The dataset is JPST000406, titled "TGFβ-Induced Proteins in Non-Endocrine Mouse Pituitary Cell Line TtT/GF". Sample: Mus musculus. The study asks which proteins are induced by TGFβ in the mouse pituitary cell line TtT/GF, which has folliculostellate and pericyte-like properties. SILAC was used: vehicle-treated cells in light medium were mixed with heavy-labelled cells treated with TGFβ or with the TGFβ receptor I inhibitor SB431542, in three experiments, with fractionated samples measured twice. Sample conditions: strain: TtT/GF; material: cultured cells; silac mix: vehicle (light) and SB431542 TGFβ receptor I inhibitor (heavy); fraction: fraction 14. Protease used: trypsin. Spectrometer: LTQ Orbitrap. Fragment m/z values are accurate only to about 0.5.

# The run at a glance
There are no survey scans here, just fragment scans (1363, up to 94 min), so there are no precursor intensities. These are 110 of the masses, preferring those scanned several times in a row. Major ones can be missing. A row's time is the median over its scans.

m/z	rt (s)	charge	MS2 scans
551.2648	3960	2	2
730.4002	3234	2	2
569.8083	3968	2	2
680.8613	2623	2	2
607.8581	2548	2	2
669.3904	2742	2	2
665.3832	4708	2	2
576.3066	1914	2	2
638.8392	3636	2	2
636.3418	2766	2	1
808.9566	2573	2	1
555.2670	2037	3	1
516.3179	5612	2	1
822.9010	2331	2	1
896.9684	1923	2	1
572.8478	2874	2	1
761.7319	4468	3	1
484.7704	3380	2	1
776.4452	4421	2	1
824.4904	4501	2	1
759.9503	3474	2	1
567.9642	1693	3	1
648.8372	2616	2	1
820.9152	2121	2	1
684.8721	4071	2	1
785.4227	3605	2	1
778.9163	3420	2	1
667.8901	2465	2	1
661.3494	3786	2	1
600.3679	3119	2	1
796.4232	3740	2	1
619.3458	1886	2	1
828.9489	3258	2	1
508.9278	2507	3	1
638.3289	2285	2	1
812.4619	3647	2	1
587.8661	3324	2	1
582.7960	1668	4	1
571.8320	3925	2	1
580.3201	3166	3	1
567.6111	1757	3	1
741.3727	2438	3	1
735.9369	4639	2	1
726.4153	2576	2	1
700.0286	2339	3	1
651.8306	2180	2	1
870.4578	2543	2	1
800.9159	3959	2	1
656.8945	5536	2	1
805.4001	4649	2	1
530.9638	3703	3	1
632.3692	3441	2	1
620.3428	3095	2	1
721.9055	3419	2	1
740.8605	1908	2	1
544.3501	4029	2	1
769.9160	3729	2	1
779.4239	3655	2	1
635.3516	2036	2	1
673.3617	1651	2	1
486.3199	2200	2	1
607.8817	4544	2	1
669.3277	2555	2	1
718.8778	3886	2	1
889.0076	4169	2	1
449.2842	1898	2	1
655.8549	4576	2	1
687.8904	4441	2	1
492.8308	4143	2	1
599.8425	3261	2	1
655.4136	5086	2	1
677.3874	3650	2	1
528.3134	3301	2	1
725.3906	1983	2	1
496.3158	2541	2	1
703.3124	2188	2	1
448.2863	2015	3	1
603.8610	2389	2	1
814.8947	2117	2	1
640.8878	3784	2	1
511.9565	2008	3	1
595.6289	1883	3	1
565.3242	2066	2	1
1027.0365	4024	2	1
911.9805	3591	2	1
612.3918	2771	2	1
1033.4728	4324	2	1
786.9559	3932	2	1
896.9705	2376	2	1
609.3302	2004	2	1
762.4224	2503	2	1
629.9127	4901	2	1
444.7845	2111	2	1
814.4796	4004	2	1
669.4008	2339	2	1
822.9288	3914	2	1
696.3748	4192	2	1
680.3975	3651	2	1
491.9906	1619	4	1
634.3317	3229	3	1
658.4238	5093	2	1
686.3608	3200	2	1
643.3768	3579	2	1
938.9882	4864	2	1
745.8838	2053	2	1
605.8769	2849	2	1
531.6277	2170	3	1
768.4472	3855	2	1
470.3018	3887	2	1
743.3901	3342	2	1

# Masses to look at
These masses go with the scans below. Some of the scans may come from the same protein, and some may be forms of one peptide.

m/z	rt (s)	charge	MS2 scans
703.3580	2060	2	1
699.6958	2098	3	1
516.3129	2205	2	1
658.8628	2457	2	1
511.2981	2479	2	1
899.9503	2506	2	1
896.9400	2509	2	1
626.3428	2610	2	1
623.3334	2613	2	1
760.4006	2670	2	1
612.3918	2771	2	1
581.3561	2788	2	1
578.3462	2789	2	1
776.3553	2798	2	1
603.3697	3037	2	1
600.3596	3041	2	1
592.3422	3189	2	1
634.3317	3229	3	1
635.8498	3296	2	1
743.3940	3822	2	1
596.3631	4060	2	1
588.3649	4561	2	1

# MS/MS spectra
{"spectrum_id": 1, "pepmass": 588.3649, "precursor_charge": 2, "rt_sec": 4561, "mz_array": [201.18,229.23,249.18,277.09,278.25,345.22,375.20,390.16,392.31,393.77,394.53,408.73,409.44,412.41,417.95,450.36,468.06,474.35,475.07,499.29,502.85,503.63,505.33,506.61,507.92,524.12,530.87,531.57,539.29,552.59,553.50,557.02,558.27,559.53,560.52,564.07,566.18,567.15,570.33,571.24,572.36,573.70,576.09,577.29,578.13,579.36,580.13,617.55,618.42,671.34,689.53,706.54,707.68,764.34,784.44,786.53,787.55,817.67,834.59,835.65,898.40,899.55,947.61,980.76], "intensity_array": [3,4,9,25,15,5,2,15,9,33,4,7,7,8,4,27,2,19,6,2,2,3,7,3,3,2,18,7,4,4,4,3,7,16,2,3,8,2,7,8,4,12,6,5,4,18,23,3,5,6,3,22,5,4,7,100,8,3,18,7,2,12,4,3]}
Proposed peptide: YLLPAILNPR(+6), probability 99%
Fragment assignments: a2 249.18; b2 277.09; y3-NH3 375.20; b3 390.16; y3 392.31; y7^2+ 393.77; y8^2+ 450.36; y4 505.33; b5 558.27; parent-H2O^2+ 579.36; y5 618.42; b6 671.34; y6 689.53; b7 784.44; y7 786.53; y7 13C 787.55; b8 898.40; y8 899.55

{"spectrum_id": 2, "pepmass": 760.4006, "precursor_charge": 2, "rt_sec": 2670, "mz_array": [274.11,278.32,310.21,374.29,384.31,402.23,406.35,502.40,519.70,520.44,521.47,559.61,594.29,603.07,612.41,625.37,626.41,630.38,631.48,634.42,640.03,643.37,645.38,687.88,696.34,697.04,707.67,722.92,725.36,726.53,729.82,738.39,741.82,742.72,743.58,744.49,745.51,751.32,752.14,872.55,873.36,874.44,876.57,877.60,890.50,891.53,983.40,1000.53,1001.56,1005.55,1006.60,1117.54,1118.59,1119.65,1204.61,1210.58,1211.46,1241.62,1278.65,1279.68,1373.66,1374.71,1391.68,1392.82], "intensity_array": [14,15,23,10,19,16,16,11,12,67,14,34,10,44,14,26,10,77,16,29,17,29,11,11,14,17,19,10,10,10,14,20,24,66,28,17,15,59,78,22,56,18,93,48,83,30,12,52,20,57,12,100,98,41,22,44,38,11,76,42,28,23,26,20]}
Proposed peptide: NSWELHER(+6)R(+6)M(ox)K(+6), probability 30%; else QLC(cam)KTVWEISQK, probability 5%
The fragments do not clearly separate these candidates.
Fragment assignments, taking the likeliest candidate: b6^2+ 384.31; y7^2+ 502.40; b5-H2O 612.41; b5 630.38; b5 13C 631.48; parent-H2O^2+ 751.32; y6-H2O 872.55; y6 890.50; y6 13C 891.53

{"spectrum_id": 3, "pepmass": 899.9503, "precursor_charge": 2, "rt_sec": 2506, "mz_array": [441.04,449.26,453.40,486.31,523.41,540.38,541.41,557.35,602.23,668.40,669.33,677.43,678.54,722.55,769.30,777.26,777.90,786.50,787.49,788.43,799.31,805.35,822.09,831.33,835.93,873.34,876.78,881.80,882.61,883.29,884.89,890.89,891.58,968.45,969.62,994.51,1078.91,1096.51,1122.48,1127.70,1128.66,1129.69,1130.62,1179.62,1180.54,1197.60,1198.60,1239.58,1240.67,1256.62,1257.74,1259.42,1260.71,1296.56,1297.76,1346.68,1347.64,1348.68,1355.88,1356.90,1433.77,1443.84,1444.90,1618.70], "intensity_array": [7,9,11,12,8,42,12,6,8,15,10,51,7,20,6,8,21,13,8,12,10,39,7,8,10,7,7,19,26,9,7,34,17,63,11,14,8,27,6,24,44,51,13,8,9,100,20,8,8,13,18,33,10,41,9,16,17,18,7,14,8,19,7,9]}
Proposed peptide: GAVQFVTQYQHSSGQR(+6), probability 99%
Fragment assignments: y4 453.40; b5-NH3 486.31; y5-NH3 523.41; y5 540.38; y5 13C 541.41; b6 602.23; y6 677.43; y6 13C 678.54; y12^2+ 722.55; y13^2+ 786.50; y7-NH3 788.43; y7 805.35; b8 831.33; y14^2+ 835.93; parent-H2O^2+ 890.89; y8 968.45; y8 13C 969.62; b9 994.51; y9 1096.51; b10 1122.48; y10-H2O 1179.62; y10-NH3 1180.54; y10 1197.60; y10 13C 1198.60; b11 1259.42; y11 1296.56; y11 13C 1297.76; b12 1346.68; b13 1433.77; y12 1443.84; y12 13C 1444.90; b15 1618.70

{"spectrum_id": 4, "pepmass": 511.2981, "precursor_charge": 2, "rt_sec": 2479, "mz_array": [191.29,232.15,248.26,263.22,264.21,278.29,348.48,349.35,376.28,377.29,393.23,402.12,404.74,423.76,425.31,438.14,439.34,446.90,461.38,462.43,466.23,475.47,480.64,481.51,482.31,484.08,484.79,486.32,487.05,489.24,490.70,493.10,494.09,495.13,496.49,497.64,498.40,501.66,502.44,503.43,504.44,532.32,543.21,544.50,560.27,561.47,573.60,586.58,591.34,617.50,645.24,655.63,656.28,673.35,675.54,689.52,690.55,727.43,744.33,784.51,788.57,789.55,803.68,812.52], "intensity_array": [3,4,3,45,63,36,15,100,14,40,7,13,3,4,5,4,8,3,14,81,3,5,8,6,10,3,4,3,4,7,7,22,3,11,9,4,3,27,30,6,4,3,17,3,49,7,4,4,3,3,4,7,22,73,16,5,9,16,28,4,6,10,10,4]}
Proposed peptide: AFQNVIAPR(+6), probability 99%
Fragment assignments: a2 191.29; y2 278.29; y3 349.35; b4 461.38; y4 462.43; parent-H2O^2+ 502.44; y5-NH3 544.50; b5 560.27; b6 673.35; y6 675.54; b7-NH3 727.43; b7 744.33; y7 803.68

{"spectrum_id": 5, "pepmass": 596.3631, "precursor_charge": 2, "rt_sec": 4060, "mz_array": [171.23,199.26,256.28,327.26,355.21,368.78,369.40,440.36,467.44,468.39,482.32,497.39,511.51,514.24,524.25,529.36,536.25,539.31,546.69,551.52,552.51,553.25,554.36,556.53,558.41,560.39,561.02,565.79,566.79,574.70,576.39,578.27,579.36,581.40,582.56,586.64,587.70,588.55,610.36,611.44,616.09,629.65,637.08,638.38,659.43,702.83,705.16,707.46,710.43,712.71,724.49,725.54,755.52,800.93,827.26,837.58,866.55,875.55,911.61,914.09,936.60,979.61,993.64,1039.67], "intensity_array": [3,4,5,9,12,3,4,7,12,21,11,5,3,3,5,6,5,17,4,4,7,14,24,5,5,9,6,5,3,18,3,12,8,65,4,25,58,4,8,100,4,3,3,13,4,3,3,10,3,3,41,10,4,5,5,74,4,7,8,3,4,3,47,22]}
Proposed peptide: VVGVLLGSWQK(+6), probability 99%
Fragment assignments: a2 171.23; b2 199.26; b3 256.28; a4 327.26; b4 355.21; a5 440.36; y3 467.44; b5 468.39; y9^2+ 497.39; y4 554.36; b6 581.40; b6 13C 582.56; parent-H2O^2+ 587.70; y5 611.44; b7 638.38; y6-NH3 or b8-H2O 707.46; y6 724.49; b8 725.54; y7 837.58; b9 911.61; y8 936.60; y9 993.64; b10 1039.67

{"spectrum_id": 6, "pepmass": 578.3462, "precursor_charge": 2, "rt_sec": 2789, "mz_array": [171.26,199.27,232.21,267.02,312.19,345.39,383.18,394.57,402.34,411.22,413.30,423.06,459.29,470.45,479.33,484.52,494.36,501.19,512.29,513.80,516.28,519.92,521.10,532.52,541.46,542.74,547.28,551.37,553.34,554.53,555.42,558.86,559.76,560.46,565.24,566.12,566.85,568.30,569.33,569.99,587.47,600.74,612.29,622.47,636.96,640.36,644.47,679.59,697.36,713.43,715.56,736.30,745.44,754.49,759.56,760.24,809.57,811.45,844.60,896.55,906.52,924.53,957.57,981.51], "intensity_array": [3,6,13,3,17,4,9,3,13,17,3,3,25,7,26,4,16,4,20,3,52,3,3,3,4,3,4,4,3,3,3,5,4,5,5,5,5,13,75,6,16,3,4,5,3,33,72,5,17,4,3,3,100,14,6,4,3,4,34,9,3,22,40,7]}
Proposed peptide: VVLVTGAGGGLGR, probability 99%
Fragment assignments: a2 171.26; b2 199.27; y2 232.21; b3 312.19; y3 345.39; a4 383.18; y4 402.34; b4 411.22; y5 459.29; y11^2+ 479.33; b5-H2O 494.36; b5 512.29; y6 516.28; b6-H2O 551.37; y7 587.47; b7-H2O 622.47; b7 640.36; y8 644.47; b8 697.36; y9 745.44; b9 754.49; b10 811.45; y10 844.60; a11 896.55; b11-H2O 906.52; b11 924.53; y11 957.57; b12 981.51

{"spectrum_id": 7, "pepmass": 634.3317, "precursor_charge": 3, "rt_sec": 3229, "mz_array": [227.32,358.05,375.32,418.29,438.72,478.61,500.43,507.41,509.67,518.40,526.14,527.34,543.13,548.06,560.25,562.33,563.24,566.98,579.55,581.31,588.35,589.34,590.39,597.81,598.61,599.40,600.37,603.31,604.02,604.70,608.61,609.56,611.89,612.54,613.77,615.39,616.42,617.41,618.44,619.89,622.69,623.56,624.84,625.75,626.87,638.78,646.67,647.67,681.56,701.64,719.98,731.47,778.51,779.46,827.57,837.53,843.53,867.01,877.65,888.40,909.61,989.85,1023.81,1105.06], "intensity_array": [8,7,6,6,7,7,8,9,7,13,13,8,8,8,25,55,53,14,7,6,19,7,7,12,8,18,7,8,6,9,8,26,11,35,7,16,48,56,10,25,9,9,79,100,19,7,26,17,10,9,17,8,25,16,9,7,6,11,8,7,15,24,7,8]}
Proposed peptide: K(+6)DIHFMPC(cam)SGLTGANIK(+6), probability 50%; else K(+6)DIHFMPC(cam)SGLTGANLK(+6), probability 50%
The sequence fits with Ile and with Leu.
Fragment assignments, taking the likeliest candidate: b4 500.43; b8^2+ 518.40; b10^2+ 590.39; y6 609.56; y13^2+ 701.64; b6 778.51

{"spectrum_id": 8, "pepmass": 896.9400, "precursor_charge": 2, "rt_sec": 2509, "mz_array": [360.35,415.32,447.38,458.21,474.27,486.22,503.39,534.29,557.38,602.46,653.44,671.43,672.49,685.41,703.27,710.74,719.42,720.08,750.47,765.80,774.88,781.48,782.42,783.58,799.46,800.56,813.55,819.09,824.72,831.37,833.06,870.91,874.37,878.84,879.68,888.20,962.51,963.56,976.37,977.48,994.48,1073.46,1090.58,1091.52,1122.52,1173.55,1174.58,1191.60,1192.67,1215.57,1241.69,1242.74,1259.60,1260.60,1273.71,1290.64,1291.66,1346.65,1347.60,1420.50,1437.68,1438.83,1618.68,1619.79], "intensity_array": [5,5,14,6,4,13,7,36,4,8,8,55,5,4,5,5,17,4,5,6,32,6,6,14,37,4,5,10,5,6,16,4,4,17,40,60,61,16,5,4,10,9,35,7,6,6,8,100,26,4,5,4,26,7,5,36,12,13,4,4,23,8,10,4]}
Compared with scan 3, the neutral mass is about 6.02 Da lighter. Recurring here: that scan's b6, b8, b9, b10, b11, b12 and b15. Shifted by that mass: that scan's y4 to 447.38, y5 to 534.29, y6 to 671.43, y7 to 799.46, y8 to 962.51.
Proposed peptide: GAVQFVTQYQHSSGQR, probability 99%
Fragment assignments: y3 360.35; y4 447.38; b5-NH3 486.22; b5 503.39; y5 534.29; b6 602.46; y6 671.43; y6 13C 672.49; b7-H2O 685.41; b7 703.27; y12^2+ 719.42; y7-H2O 781.48; y7-NH3 782.42; y13^2+ 783.58; y7 799.46; y7 13C 800.56; b8-H2O 813.55; b8 831.37; y14^2+ 833.06; parent-H2O^2+ 888.20; y8 962.51; y8 13C 963.56; b9 994.48; y9-NH3 1073.46; y9 1090.58; y9 13C 1091.52; b10 1122.52; y10-H2O 1173.55; y10-NH3 1174.58; y10 1191.60; y10 13C 1192.67; b11-H2O 1241.69; b11 1259.60; b11 13C 1260.60; y11-NH3 1273.71; y11 1290.64; y11 13C 1291.66; b12 1346.65; b12 13C 1347.60; y12 1437.68; y12 13C 1438.83; b15 1618.68; b15 13C 1619.79

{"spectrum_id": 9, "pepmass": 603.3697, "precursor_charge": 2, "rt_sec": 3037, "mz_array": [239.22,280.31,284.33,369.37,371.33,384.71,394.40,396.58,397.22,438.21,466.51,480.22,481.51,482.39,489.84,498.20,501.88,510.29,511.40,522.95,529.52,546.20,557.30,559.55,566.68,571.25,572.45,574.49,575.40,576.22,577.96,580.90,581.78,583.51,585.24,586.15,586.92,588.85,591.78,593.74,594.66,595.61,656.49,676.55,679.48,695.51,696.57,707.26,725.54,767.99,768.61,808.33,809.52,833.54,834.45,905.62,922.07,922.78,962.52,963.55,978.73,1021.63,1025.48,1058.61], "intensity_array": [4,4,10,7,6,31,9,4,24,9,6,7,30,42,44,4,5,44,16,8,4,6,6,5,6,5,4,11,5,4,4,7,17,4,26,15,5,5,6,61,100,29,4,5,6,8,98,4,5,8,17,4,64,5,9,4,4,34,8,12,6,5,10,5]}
Proposed peptide: LAVLITNSNVR(+6), probability 99%
Fragment assignments: y2 280.31; b3 284.33; a4 369.37; y3 394.40; b4 397.22; y4 481.51; b5 510.29; b5 13C 511.40; a6 583.51; parent-H2O^2+ 594.66; y6-NH3 679.48; y6 696.57; b7 725.54; y7 809.52; y8-NH3 905.62; y8 922.78; y9 1021.63; b10 1025.48

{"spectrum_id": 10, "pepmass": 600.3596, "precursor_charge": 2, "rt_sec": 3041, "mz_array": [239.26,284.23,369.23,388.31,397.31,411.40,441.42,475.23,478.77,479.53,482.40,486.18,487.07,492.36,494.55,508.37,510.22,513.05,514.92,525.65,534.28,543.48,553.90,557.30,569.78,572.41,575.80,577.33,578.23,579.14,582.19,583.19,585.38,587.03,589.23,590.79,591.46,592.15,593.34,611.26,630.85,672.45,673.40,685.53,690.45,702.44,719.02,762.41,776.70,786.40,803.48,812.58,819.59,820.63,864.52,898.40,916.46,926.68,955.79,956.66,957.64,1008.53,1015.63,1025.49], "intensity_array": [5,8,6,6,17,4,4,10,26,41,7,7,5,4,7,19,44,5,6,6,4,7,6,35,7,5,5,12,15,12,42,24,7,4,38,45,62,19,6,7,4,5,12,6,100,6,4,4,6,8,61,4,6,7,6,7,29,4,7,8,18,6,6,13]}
Against scan 9, the neutral mass is about 6.02 Da lighter. The peaks in common include scan 9's b3, b4, b5 and b10. Moved by the same mass: that scan's y3 to 388.31, y4 to 475.23, y6 to 690.45, y7 to 803.48, y8 to 916.46.
Proposed peptide: LAVLITNSNVR, probability 99%
Fragment assignments: b3 284.23; a4 369.23; y3 388.31; b4 397.31; y4 475.23; b5-H2O 492.36; y9^2+ 508.37; b5 510.22; y5 589.23; parent-H2O^2+ 591.46; parent-NH3^2+ 592.15; b6 611.26; y6-H2O 672.45; y6-NH3 673.40; y6 690.45; y7-NH3 786.40; y7 803.48; b8 812.58; y8 916.46; b9 926.68; b10-NH3 1008.53; y9 1015.63; b10 1025.49

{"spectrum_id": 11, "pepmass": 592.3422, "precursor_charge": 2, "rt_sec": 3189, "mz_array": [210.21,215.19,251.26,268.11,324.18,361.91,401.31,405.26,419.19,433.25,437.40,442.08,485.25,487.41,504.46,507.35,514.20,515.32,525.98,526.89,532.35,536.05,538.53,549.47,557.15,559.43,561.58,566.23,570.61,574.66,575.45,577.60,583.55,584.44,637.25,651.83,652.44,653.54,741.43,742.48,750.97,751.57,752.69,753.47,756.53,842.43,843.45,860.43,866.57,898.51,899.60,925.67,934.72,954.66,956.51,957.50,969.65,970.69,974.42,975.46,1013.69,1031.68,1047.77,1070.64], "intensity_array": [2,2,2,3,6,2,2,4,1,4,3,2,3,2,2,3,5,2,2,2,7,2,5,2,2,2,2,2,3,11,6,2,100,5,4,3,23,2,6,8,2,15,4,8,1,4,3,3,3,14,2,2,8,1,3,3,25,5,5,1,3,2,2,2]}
Proposed peptide: LTAFVNTLNGK(+6), probability 99%
Fragment assignments: y2 210.21; b2 215.19; b3-H2O 268.11; y3 324.18; a4 405.26; b4 433.25; y4 437.40; b5-H2O 514.20; b5-H2O 13C 515.32; b5 532.35; parent-H2O^2+ 583.55; y6 652.44; y6 13C 653.54; y7 751.57; y7 13C 752.69; b8-H2O 842.43; b8 860.43; y8 898.51; y8 13C 899.60; b9-H2O 956.51; y9 969.65; y9 13C 970.69; b9 974.42; b9 13C 975.46; b10-H2O 1013.69; b10 1031.68

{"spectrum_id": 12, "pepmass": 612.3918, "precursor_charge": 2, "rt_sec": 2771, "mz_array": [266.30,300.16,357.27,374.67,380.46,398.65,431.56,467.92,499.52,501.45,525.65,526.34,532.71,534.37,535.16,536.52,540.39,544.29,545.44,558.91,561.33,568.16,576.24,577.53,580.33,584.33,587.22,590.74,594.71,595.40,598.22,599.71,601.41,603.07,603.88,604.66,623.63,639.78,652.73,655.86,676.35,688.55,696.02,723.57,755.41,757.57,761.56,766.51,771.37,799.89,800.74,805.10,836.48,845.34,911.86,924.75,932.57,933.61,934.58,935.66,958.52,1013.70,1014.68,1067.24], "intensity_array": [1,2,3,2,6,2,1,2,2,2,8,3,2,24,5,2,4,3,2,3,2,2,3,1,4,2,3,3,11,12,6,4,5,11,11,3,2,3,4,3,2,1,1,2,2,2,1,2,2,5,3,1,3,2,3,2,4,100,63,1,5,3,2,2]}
Proposed peptide: GVK(+6)PITLELGGK(+6), probability 99%
Fragment assignments: y4 380.46; y10-H2O^2+ 525.65; y10^2+ 534.37; parent-H2O^2+ 603.07; y7 723.57; y8 836.48; y9 933.61; y9 13C 934.58

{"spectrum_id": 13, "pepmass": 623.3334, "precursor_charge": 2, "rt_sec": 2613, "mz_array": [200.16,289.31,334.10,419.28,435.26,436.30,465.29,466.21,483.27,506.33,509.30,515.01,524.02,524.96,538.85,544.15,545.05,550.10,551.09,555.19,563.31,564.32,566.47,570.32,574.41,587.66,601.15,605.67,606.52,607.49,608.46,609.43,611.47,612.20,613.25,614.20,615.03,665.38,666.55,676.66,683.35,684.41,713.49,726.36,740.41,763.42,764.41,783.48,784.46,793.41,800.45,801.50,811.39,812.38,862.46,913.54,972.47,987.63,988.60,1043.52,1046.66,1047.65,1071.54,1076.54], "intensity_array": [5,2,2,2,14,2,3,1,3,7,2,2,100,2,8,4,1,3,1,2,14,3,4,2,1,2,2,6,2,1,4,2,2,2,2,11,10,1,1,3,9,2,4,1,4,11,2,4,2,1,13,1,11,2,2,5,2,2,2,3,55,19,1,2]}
Proposed peptide: AQPSVSLGAPYR, probability 99%
Fragment assignments: b2 200.16; y3 435.26; y3 13C 436.30; b5-H2O 465.29; b5 483.27; y4 506.33; y10^2+ 524.02; y5 563.31; y5 13C 564.32; b6 570.32; parent-H2O^2+ 614.20; b7 683.35; b7 13C 684.41; b8 740.41; y7 763.42; y7 13C 764.41; a9 783.48; b9 811.39; b9 13C 812.38; a11 1043.52; y10 1046.66; y10 13C 1047.65; b11 1071.54

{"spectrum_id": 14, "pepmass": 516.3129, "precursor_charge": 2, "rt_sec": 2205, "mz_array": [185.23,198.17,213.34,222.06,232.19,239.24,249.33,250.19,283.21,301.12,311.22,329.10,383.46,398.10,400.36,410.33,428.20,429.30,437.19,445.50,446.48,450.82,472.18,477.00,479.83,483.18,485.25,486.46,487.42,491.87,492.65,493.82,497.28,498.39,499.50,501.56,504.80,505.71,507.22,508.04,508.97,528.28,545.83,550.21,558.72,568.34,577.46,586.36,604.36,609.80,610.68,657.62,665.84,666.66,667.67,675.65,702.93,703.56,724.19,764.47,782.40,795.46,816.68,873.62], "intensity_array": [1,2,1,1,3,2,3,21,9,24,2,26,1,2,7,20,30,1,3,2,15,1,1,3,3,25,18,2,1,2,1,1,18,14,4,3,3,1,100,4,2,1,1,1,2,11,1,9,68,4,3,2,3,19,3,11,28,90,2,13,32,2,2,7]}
Proposed peptide: GTGIVSAPVPK(+6), probability 99%
Fragment assignments: b3-H2O 198.17; y2-H2O 232.19; y2 250.19; a4 301.12; b4 329.10; b5-H2O 410.33; b5 or y4-H2O 428.20; y9^2+ 437.19; y4 446.48; b6-H2O 497.28; parent-H2O^2+ 507.22; b7-H2O 568.34; b7 586.36; y6 604.36; y7 703.56; b9-H2O 764.47; b9 782.40; y9 873.62

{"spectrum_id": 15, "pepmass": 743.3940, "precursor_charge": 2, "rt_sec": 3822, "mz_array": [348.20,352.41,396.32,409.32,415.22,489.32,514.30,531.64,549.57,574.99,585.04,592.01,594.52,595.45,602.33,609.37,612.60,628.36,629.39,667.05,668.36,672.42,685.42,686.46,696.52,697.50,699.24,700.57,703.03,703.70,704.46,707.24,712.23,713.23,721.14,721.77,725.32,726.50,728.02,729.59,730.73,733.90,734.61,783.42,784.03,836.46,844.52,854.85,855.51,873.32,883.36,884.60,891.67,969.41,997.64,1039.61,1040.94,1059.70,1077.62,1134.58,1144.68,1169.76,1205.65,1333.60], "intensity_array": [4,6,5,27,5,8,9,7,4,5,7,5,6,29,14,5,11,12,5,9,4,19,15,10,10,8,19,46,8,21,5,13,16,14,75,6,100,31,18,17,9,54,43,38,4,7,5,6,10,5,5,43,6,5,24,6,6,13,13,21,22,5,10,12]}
Proposed peptide: AAAQFLTSTWGAQK(+6), probability 99%
Fragment assignments: y3 352.41; y4 409.32; b5 489.32; y5 595.45; b6 602.33; y12^2+ 672.42; b7-H2O 685.42; y6 696.52; parent-H2O^2+ 733.90; y7 783.42; y8 884.60; b9 891.67; y9 997.64; b10 1077.62; b11 1134.58; y10 1144.68; b12 1205.65; b13 1333.60

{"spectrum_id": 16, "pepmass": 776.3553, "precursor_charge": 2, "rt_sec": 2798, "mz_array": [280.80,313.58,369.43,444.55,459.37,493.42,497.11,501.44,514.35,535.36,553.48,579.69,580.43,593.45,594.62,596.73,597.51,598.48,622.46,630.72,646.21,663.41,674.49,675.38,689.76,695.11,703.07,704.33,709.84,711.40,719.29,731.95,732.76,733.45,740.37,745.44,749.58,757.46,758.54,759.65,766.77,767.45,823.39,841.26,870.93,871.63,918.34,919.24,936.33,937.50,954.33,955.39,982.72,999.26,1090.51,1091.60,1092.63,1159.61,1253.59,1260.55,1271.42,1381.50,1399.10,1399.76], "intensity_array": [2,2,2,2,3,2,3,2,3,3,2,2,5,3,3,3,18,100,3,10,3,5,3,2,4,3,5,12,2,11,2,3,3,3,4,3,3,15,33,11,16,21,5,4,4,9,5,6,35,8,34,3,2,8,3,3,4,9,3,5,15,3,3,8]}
Proposed peptide: GSFTC(cam)QC(cam)LPGYQK(+6), probability 99%
Fragment assignments: y4 501.44; b5-H2O 535.36; y5 598.48; y10^2+ 630.72; y11^2+ 704.33; y6 711.40; parent-H2O^2+ 767.45; b7-H2O 823.39; b7 841.26; y7 871.63; b8-H2O 936.33; b8-H2O 13C 937.50; b8 954.33; b8 13C 955.39; b10-H2O 1090.51; y9 1159.61; b11-H2O 1253.59; y10 1260.55; b11 1271.42; b12-H2O 1381.50; b12 1399.76

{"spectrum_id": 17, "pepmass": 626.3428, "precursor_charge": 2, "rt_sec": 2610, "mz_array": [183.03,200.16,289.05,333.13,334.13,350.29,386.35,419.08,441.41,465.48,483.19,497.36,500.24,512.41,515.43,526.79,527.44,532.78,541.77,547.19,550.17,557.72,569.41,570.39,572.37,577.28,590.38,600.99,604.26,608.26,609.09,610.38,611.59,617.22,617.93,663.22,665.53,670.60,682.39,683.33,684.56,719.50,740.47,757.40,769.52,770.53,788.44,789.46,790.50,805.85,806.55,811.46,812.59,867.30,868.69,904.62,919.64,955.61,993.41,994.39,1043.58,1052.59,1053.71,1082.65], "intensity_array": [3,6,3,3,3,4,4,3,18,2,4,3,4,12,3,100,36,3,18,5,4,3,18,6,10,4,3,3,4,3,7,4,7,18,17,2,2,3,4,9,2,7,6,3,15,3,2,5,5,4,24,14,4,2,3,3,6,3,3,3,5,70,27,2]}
Against scan 13, the neutral mass is about 6.02 Da heavier. Recurring here: that scan's b2, b6, b7, b8 and b9. Moved by the same mass: scan 13's y3 to 441.41, y4 to 512.41, y5 to 569.41, y7 to 769.52, y10 to 1052.59.
Proposed peptide: AQPSVSLGAPYR(+6), probability 99%
Fragment assignments: b2 200.16; y3 441.41; y4 512.41; y10^2+ 526.79; y5 569.41; b6 570.39; parent-H2O^2+ 617.22; y6 682.39; b7 683.33; b8 740.47; y7 769.52; y7 13C 770.53; b9 811.46; b9 13C 812.59; y8 868.69; y9 955.61; a11 1043.58; y10 1052.59; y10 13C 1053.71

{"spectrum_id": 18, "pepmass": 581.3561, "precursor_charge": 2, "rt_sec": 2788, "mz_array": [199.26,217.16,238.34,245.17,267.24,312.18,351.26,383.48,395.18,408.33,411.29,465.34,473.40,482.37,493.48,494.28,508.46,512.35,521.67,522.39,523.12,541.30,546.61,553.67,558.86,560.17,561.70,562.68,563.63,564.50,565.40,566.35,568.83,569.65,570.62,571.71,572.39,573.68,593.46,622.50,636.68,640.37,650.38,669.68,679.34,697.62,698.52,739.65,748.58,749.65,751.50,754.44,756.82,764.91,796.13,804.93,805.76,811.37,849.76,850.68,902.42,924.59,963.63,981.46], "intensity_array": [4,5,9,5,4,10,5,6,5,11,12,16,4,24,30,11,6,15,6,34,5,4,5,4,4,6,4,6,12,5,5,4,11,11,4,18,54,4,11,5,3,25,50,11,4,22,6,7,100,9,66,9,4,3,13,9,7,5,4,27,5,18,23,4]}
Relative to scan 6, this peptide measures about 6.02 Da heavier. The peaks in common include scan 6's b2, b3, b4, b5, b7, b8, b9 and b11. Moved by the same mass: that scan's y2 to 238.34, y3 to 351.26, y4 to 408.33, y5 to 465.34, y6 to 522.39.
Proposed peptide: VVLVTGAGGGLGR(+6), probability 99%
Fragment assignments: b2 199.26; y2 238.34; b3 312.18; y3 351.26; a4 383.48; y4 408.33; b4 411.29; y5 465.34; y11^2+ 482.37; b5 512.35; y6 522.39; b6 569.65; b6 13C 570.62; parent-H2O^2+ 572.39; y7 593.46; b7-H2O 622.50; b7 640.37; y8 650.38; b8-H2O 679.34; b8 697.62; b8 13C 698.52; y9 751.50; b9 754.44; y10 850.68; b11 924.59; y11 963.63

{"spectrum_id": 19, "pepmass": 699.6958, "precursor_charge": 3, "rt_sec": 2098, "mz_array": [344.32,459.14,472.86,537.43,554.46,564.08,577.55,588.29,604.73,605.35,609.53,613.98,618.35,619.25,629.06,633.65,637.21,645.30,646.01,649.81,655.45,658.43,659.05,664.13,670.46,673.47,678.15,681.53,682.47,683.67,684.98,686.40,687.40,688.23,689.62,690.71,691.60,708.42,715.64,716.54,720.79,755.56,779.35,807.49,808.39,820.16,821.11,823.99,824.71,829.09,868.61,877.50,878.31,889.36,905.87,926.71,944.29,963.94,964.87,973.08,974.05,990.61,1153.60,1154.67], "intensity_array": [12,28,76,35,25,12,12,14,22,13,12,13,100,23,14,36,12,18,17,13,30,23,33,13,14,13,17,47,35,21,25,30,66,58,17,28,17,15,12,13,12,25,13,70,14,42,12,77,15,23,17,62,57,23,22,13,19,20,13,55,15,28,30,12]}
Proposed peptide: R(+6)GQTC(cam)VVHYTGMLEDGK(+6)K(+6), probability 99%
Fragment assignments: y3 344.32; y4 459.14; b8^2+ 472.86; b9^2+ 554.46; y10^2+ 577.55; y5 588.29; b10^2+ or b16^3+ 604.73; b11^2+ 633.65; y11^2+ or y17^3+ 646.01; b6 708.42; b13^2+ 755.56; b7 807.49; b7 13C 808.39; b14^2+ 820.16; b15-H2O^2+ 868.61; b15^2+ 877.50; y8 889.36; b16^2+ 905.87; b17^2+ 973.08; y9 990.61; y10 1153.60; y10 13C 1154.67

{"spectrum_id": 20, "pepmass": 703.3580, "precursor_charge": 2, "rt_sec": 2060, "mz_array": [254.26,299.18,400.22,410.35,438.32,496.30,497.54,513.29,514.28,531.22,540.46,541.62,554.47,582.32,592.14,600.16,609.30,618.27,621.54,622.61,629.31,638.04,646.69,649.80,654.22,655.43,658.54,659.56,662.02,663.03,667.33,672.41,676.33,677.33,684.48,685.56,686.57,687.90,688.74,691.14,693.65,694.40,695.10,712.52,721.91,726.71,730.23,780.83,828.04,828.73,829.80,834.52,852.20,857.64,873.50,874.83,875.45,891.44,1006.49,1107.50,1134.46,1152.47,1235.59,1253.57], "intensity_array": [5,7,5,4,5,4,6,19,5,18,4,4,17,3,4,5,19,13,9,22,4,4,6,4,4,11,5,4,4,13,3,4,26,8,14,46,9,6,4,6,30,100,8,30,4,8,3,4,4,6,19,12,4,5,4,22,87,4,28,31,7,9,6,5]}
Proposed peptide: IGQTMYGTGSGVTK(+6), probability 99%
Fragment assignments: y2 254.26; b3 299.18; b4 400.22; y4 410.35; y9^2+ 438.32; b5-H2O 513.29; b5 531.22; y6 or y11^2+ 554.47; y12-H2O^2+ 609.30; y12^2+ 618.27; y7 655.43; b6-H2O 676.33; y8 712.52; b8-H2O 834.52; b8 852.20; y9 875.45; b9-H2O 891.44; y10 1006.49; y11 1107.50; b12-H2O 1134.46; b12 1152.47; b13 1253.57

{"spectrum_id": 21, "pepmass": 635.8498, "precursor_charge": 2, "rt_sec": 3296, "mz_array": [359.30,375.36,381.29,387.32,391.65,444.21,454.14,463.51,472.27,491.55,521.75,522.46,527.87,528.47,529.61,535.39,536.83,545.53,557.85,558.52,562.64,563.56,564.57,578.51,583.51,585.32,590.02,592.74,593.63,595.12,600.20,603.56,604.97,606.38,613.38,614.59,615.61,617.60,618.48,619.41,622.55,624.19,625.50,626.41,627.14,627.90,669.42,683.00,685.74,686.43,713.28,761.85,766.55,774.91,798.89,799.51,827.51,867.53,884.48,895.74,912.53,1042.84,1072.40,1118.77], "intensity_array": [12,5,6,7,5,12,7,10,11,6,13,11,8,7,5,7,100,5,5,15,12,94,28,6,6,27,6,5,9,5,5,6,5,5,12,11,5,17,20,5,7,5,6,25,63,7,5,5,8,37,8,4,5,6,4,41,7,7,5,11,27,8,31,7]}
Proposed peptide: VVC(cam)LIQNGSFK(+6), probability 99%
Fragment assignments: b3 359.30; y3 387.32; y4 444.21; b4-H2O 454.14; b4 472.27; y9^2+ 536.83; y5 558.52; b5 585.32; parent-H2O^2+ 627.14; y6-NH3 669.42; y6 686.43; b6 713.28; y7 799.51; b7 827.51; b8-NH3 867.53; b8 884.48; y8 912.53; y9 1072.40; b10 1118.77

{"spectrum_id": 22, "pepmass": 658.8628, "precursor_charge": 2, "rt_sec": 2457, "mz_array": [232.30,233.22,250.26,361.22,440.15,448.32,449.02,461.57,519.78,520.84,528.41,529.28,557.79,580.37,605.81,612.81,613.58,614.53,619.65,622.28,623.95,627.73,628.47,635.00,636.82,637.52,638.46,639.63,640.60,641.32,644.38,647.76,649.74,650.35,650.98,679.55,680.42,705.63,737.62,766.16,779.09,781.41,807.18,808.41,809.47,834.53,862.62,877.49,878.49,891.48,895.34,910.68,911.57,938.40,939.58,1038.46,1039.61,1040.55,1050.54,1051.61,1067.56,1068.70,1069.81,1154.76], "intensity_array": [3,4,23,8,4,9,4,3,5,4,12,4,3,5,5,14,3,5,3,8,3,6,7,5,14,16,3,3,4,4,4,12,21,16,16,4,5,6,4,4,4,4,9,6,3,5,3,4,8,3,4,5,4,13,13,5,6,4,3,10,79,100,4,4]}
Proposed peptide: R(+6)GVFNVQMEPK(+6), probability 99%
Fragment assignments: y2-NH3 233.22; y2 250.26; y3-H2O 361.22; b4-H2O 448.32; b5 580.37; parent-H2O^2+ 649.74; b6 679.55; b8 938.40; a9 1039.61; b9-NH3 1050.54; b9 1067.56; y10 1154.76

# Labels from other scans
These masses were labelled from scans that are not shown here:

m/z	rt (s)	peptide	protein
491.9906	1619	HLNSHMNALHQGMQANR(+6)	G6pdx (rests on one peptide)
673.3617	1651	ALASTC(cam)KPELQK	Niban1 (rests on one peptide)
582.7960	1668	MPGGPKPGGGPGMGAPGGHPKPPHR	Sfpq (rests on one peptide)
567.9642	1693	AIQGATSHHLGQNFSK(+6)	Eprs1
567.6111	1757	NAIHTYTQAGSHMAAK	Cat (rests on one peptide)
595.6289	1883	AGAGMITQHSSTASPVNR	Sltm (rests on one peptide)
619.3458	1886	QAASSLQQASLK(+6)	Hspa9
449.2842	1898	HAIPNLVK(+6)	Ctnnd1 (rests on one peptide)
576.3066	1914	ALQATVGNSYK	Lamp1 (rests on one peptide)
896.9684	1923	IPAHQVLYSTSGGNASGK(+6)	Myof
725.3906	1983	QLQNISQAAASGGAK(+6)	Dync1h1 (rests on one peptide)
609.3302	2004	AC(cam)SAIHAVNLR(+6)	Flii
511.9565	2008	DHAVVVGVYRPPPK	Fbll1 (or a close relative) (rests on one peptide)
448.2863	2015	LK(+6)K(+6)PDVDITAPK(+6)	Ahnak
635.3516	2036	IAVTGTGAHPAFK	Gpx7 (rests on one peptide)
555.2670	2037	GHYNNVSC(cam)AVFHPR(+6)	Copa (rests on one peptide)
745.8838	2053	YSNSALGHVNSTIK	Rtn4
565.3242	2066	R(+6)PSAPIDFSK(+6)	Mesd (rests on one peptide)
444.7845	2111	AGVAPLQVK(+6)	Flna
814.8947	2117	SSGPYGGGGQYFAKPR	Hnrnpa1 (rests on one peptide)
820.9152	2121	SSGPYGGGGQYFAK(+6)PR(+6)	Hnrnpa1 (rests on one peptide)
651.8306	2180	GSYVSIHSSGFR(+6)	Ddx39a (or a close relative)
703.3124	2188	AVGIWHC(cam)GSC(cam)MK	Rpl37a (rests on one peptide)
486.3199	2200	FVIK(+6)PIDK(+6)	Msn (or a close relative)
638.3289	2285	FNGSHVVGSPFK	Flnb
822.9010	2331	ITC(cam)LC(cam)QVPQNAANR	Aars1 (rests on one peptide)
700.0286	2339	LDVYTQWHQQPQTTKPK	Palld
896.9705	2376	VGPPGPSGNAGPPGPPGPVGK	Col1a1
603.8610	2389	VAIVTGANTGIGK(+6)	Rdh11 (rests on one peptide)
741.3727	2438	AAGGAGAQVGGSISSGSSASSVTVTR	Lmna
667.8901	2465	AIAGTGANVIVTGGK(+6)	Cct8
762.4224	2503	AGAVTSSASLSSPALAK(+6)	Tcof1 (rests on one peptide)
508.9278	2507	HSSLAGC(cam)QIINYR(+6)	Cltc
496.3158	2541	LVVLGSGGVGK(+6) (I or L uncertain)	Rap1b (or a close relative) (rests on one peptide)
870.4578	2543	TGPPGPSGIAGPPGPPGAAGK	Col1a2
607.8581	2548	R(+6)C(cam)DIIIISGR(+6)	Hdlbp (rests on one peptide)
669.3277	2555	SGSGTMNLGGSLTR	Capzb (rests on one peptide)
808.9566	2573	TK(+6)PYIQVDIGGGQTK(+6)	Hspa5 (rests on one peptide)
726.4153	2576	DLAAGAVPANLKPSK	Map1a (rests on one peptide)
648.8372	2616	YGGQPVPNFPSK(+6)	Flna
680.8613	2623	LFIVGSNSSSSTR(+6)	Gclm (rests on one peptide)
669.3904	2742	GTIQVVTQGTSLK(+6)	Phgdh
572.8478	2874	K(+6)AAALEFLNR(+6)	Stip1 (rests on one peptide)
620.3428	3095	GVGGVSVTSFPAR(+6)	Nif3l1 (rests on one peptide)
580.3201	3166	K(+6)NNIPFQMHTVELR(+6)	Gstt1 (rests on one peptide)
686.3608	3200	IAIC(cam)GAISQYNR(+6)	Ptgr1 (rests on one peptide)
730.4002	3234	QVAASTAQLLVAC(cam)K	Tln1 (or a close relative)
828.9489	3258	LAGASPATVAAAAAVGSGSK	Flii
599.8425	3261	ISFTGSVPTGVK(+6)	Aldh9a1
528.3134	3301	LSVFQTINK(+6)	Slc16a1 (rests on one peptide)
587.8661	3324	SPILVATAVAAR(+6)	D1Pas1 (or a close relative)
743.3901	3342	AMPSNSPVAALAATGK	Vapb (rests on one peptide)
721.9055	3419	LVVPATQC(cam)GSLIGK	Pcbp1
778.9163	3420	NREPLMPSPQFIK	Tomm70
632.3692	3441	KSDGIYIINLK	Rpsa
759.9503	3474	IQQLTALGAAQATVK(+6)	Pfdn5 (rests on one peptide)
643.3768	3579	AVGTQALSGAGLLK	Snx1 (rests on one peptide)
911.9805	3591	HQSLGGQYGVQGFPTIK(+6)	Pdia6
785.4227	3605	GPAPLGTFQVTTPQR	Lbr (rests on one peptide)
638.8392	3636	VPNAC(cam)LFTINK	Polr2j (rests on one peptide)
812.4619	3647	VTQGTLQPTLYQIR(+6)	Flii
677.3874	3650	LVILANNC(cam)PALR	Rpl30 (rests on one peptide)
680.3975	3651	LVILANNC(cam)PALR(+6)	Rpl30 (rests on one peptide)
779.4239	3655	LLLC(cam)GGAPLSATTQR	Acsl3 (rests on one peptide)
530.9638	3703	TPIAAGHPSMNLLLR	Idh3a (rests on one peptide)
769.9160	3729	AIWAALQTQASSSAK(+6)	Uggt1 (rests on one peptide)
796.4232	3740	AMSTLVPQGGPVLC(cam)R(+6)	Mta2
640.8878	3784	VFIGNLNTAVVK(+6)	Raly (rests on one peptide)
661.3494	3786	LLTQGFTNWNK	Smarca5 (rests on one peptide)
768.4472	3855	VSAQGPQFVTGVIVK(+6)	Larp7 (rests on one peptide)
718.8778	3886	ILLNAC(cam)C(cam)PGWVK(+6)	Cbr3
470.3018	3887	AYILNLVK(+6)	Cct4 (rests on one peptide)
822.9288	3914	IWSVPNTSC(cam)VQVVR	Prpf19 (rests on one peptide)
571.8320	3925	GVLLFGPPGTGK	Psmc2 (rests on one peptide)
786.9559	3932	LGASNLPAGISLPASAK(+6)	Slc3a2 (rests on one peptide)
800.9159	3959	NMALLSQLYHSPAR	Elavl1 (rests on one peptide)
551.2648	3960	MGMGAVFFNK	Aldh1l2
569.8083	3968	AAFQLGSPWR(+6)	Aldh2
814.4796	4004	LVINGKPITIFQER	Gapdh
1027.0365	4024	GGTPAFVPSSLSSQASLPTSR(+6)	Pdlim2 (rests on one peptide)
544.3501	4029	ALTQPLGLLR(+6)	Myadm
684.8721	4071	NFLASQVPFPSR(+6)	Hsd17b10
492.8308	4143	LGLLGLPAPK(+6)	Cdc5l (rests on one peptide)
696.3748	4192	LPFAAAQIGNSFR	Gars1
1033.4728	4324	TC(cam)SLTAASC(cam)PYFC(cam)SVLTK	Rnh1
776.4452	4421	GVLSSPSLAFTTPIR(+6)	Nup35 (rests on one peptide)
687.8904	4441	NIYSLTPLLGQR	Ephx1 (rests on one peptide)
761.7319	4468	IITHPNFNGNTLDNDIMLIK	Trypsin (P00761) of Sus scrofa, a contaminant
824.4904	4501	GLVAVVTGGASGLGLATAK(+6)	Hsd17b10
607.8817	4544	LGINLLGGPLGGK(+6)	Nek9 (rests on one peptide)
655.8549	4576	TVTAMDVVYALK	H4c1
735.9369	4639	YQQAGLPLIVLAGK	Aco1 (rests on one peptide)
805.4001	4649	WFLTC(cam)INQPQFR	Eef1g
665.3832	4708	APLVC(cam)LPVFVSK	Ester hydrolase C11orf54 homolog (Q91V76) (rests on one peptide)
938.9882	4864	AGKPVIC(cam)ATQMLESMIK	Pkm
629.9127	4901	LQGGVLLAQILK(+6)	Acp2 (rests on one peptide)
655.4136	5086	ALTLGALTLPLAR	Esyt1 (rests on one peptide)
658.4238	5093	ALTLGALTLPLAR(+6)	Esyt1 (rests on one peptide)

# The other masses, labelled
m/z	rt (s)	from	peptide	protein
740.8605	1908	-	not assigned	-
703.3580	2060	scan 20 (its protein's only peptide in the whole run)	IGQTMYGTGSGVTK(+6)	Eif2ak2 (rests on one peptide)
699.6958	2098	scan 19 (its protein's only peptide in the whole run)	R(+6)GQTC(cam)VVHYTGMLEDGK(+6)K(+6)	Fkbp1a (rests on one peptide)
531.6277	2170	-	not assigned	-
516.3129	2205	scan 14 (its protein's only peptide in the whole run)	GTGIVSAPVPK(+6)	Rps2 (rests on one peptide)
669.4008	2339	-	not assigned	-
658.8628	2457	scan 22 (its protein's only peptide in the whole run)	R(+6)GVFNVQMEPK(+6)	Eif2s1 (rests on one peptide)
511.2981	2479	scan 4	AFQNVIAPR(+6)	Gns
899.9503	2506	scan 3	GAVQFVTQYQHSSGQR(+6)	Sec23a
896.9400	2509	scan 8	GAVQFVTQYQHSSGQR	Sec23a
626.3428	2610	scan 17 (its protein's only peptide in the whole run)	AQPSVSLGAPYR(+6)	Rbm14 (rests on one peptide)
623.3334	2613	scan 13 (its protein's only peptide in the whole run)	AQPSVSLGAPYR	Rbm14 (rests on one peptide)
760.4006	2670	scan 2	NSWELHER(+6)R(+6)M(ox)K(+6) (only a guess)	Golgb1, if the peptide is right
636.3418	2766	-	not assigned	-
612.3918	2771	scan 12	GVK(+6)PITLELGGK(+6)	Aldh9a1
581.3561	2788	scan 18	VVLVTGAGGGLGR(+6)	Hsd17b4
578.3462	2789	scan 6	VVLVTGAGGGLGR	Hsd17b4
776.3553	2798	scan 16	GSFTC(cam)QC(cam)LPGYQK(+6)	Efemp1
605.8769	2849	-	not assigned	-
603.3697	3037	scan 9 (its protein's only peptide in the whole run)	LAVLITNSNVR(+6)	Galk1 (rests on one peptide)
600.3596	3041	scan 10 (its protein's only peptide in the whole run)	LAVLITNSNVR	Galk1 (rests on one peptide)
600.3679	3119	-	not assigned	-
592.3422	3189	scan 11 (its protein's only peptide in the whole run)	LTAFVNTLNGK(+6)	Psmd4 (rests on one peptide)
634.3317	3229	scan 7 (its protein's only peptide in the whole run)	K(+6)DIHFMPC(cam)SGLTGANIK(+6) (I or L uncertain)	Gspt2 (or a close relative) (rests on one peptide)
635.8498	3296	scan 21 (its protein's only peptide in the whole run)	VVC(cam)LIQNGSFK(+6)	Srp72 (rests on one peptide)
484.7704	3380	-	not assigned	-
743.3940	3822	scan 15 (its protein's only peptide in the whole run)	AAAQFLTSTWGAQK(+6)	Nol7 (rests on one peptide)
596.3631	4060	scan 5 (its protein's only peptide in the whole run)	VVGVLLGSWQK(+6)	Psmd7 (rests on one peptide)
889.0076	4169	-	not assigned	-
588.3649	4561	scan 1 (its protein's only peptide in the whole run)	YLLPAILNPR(+6)	Vwa5a (rests on one peptide)
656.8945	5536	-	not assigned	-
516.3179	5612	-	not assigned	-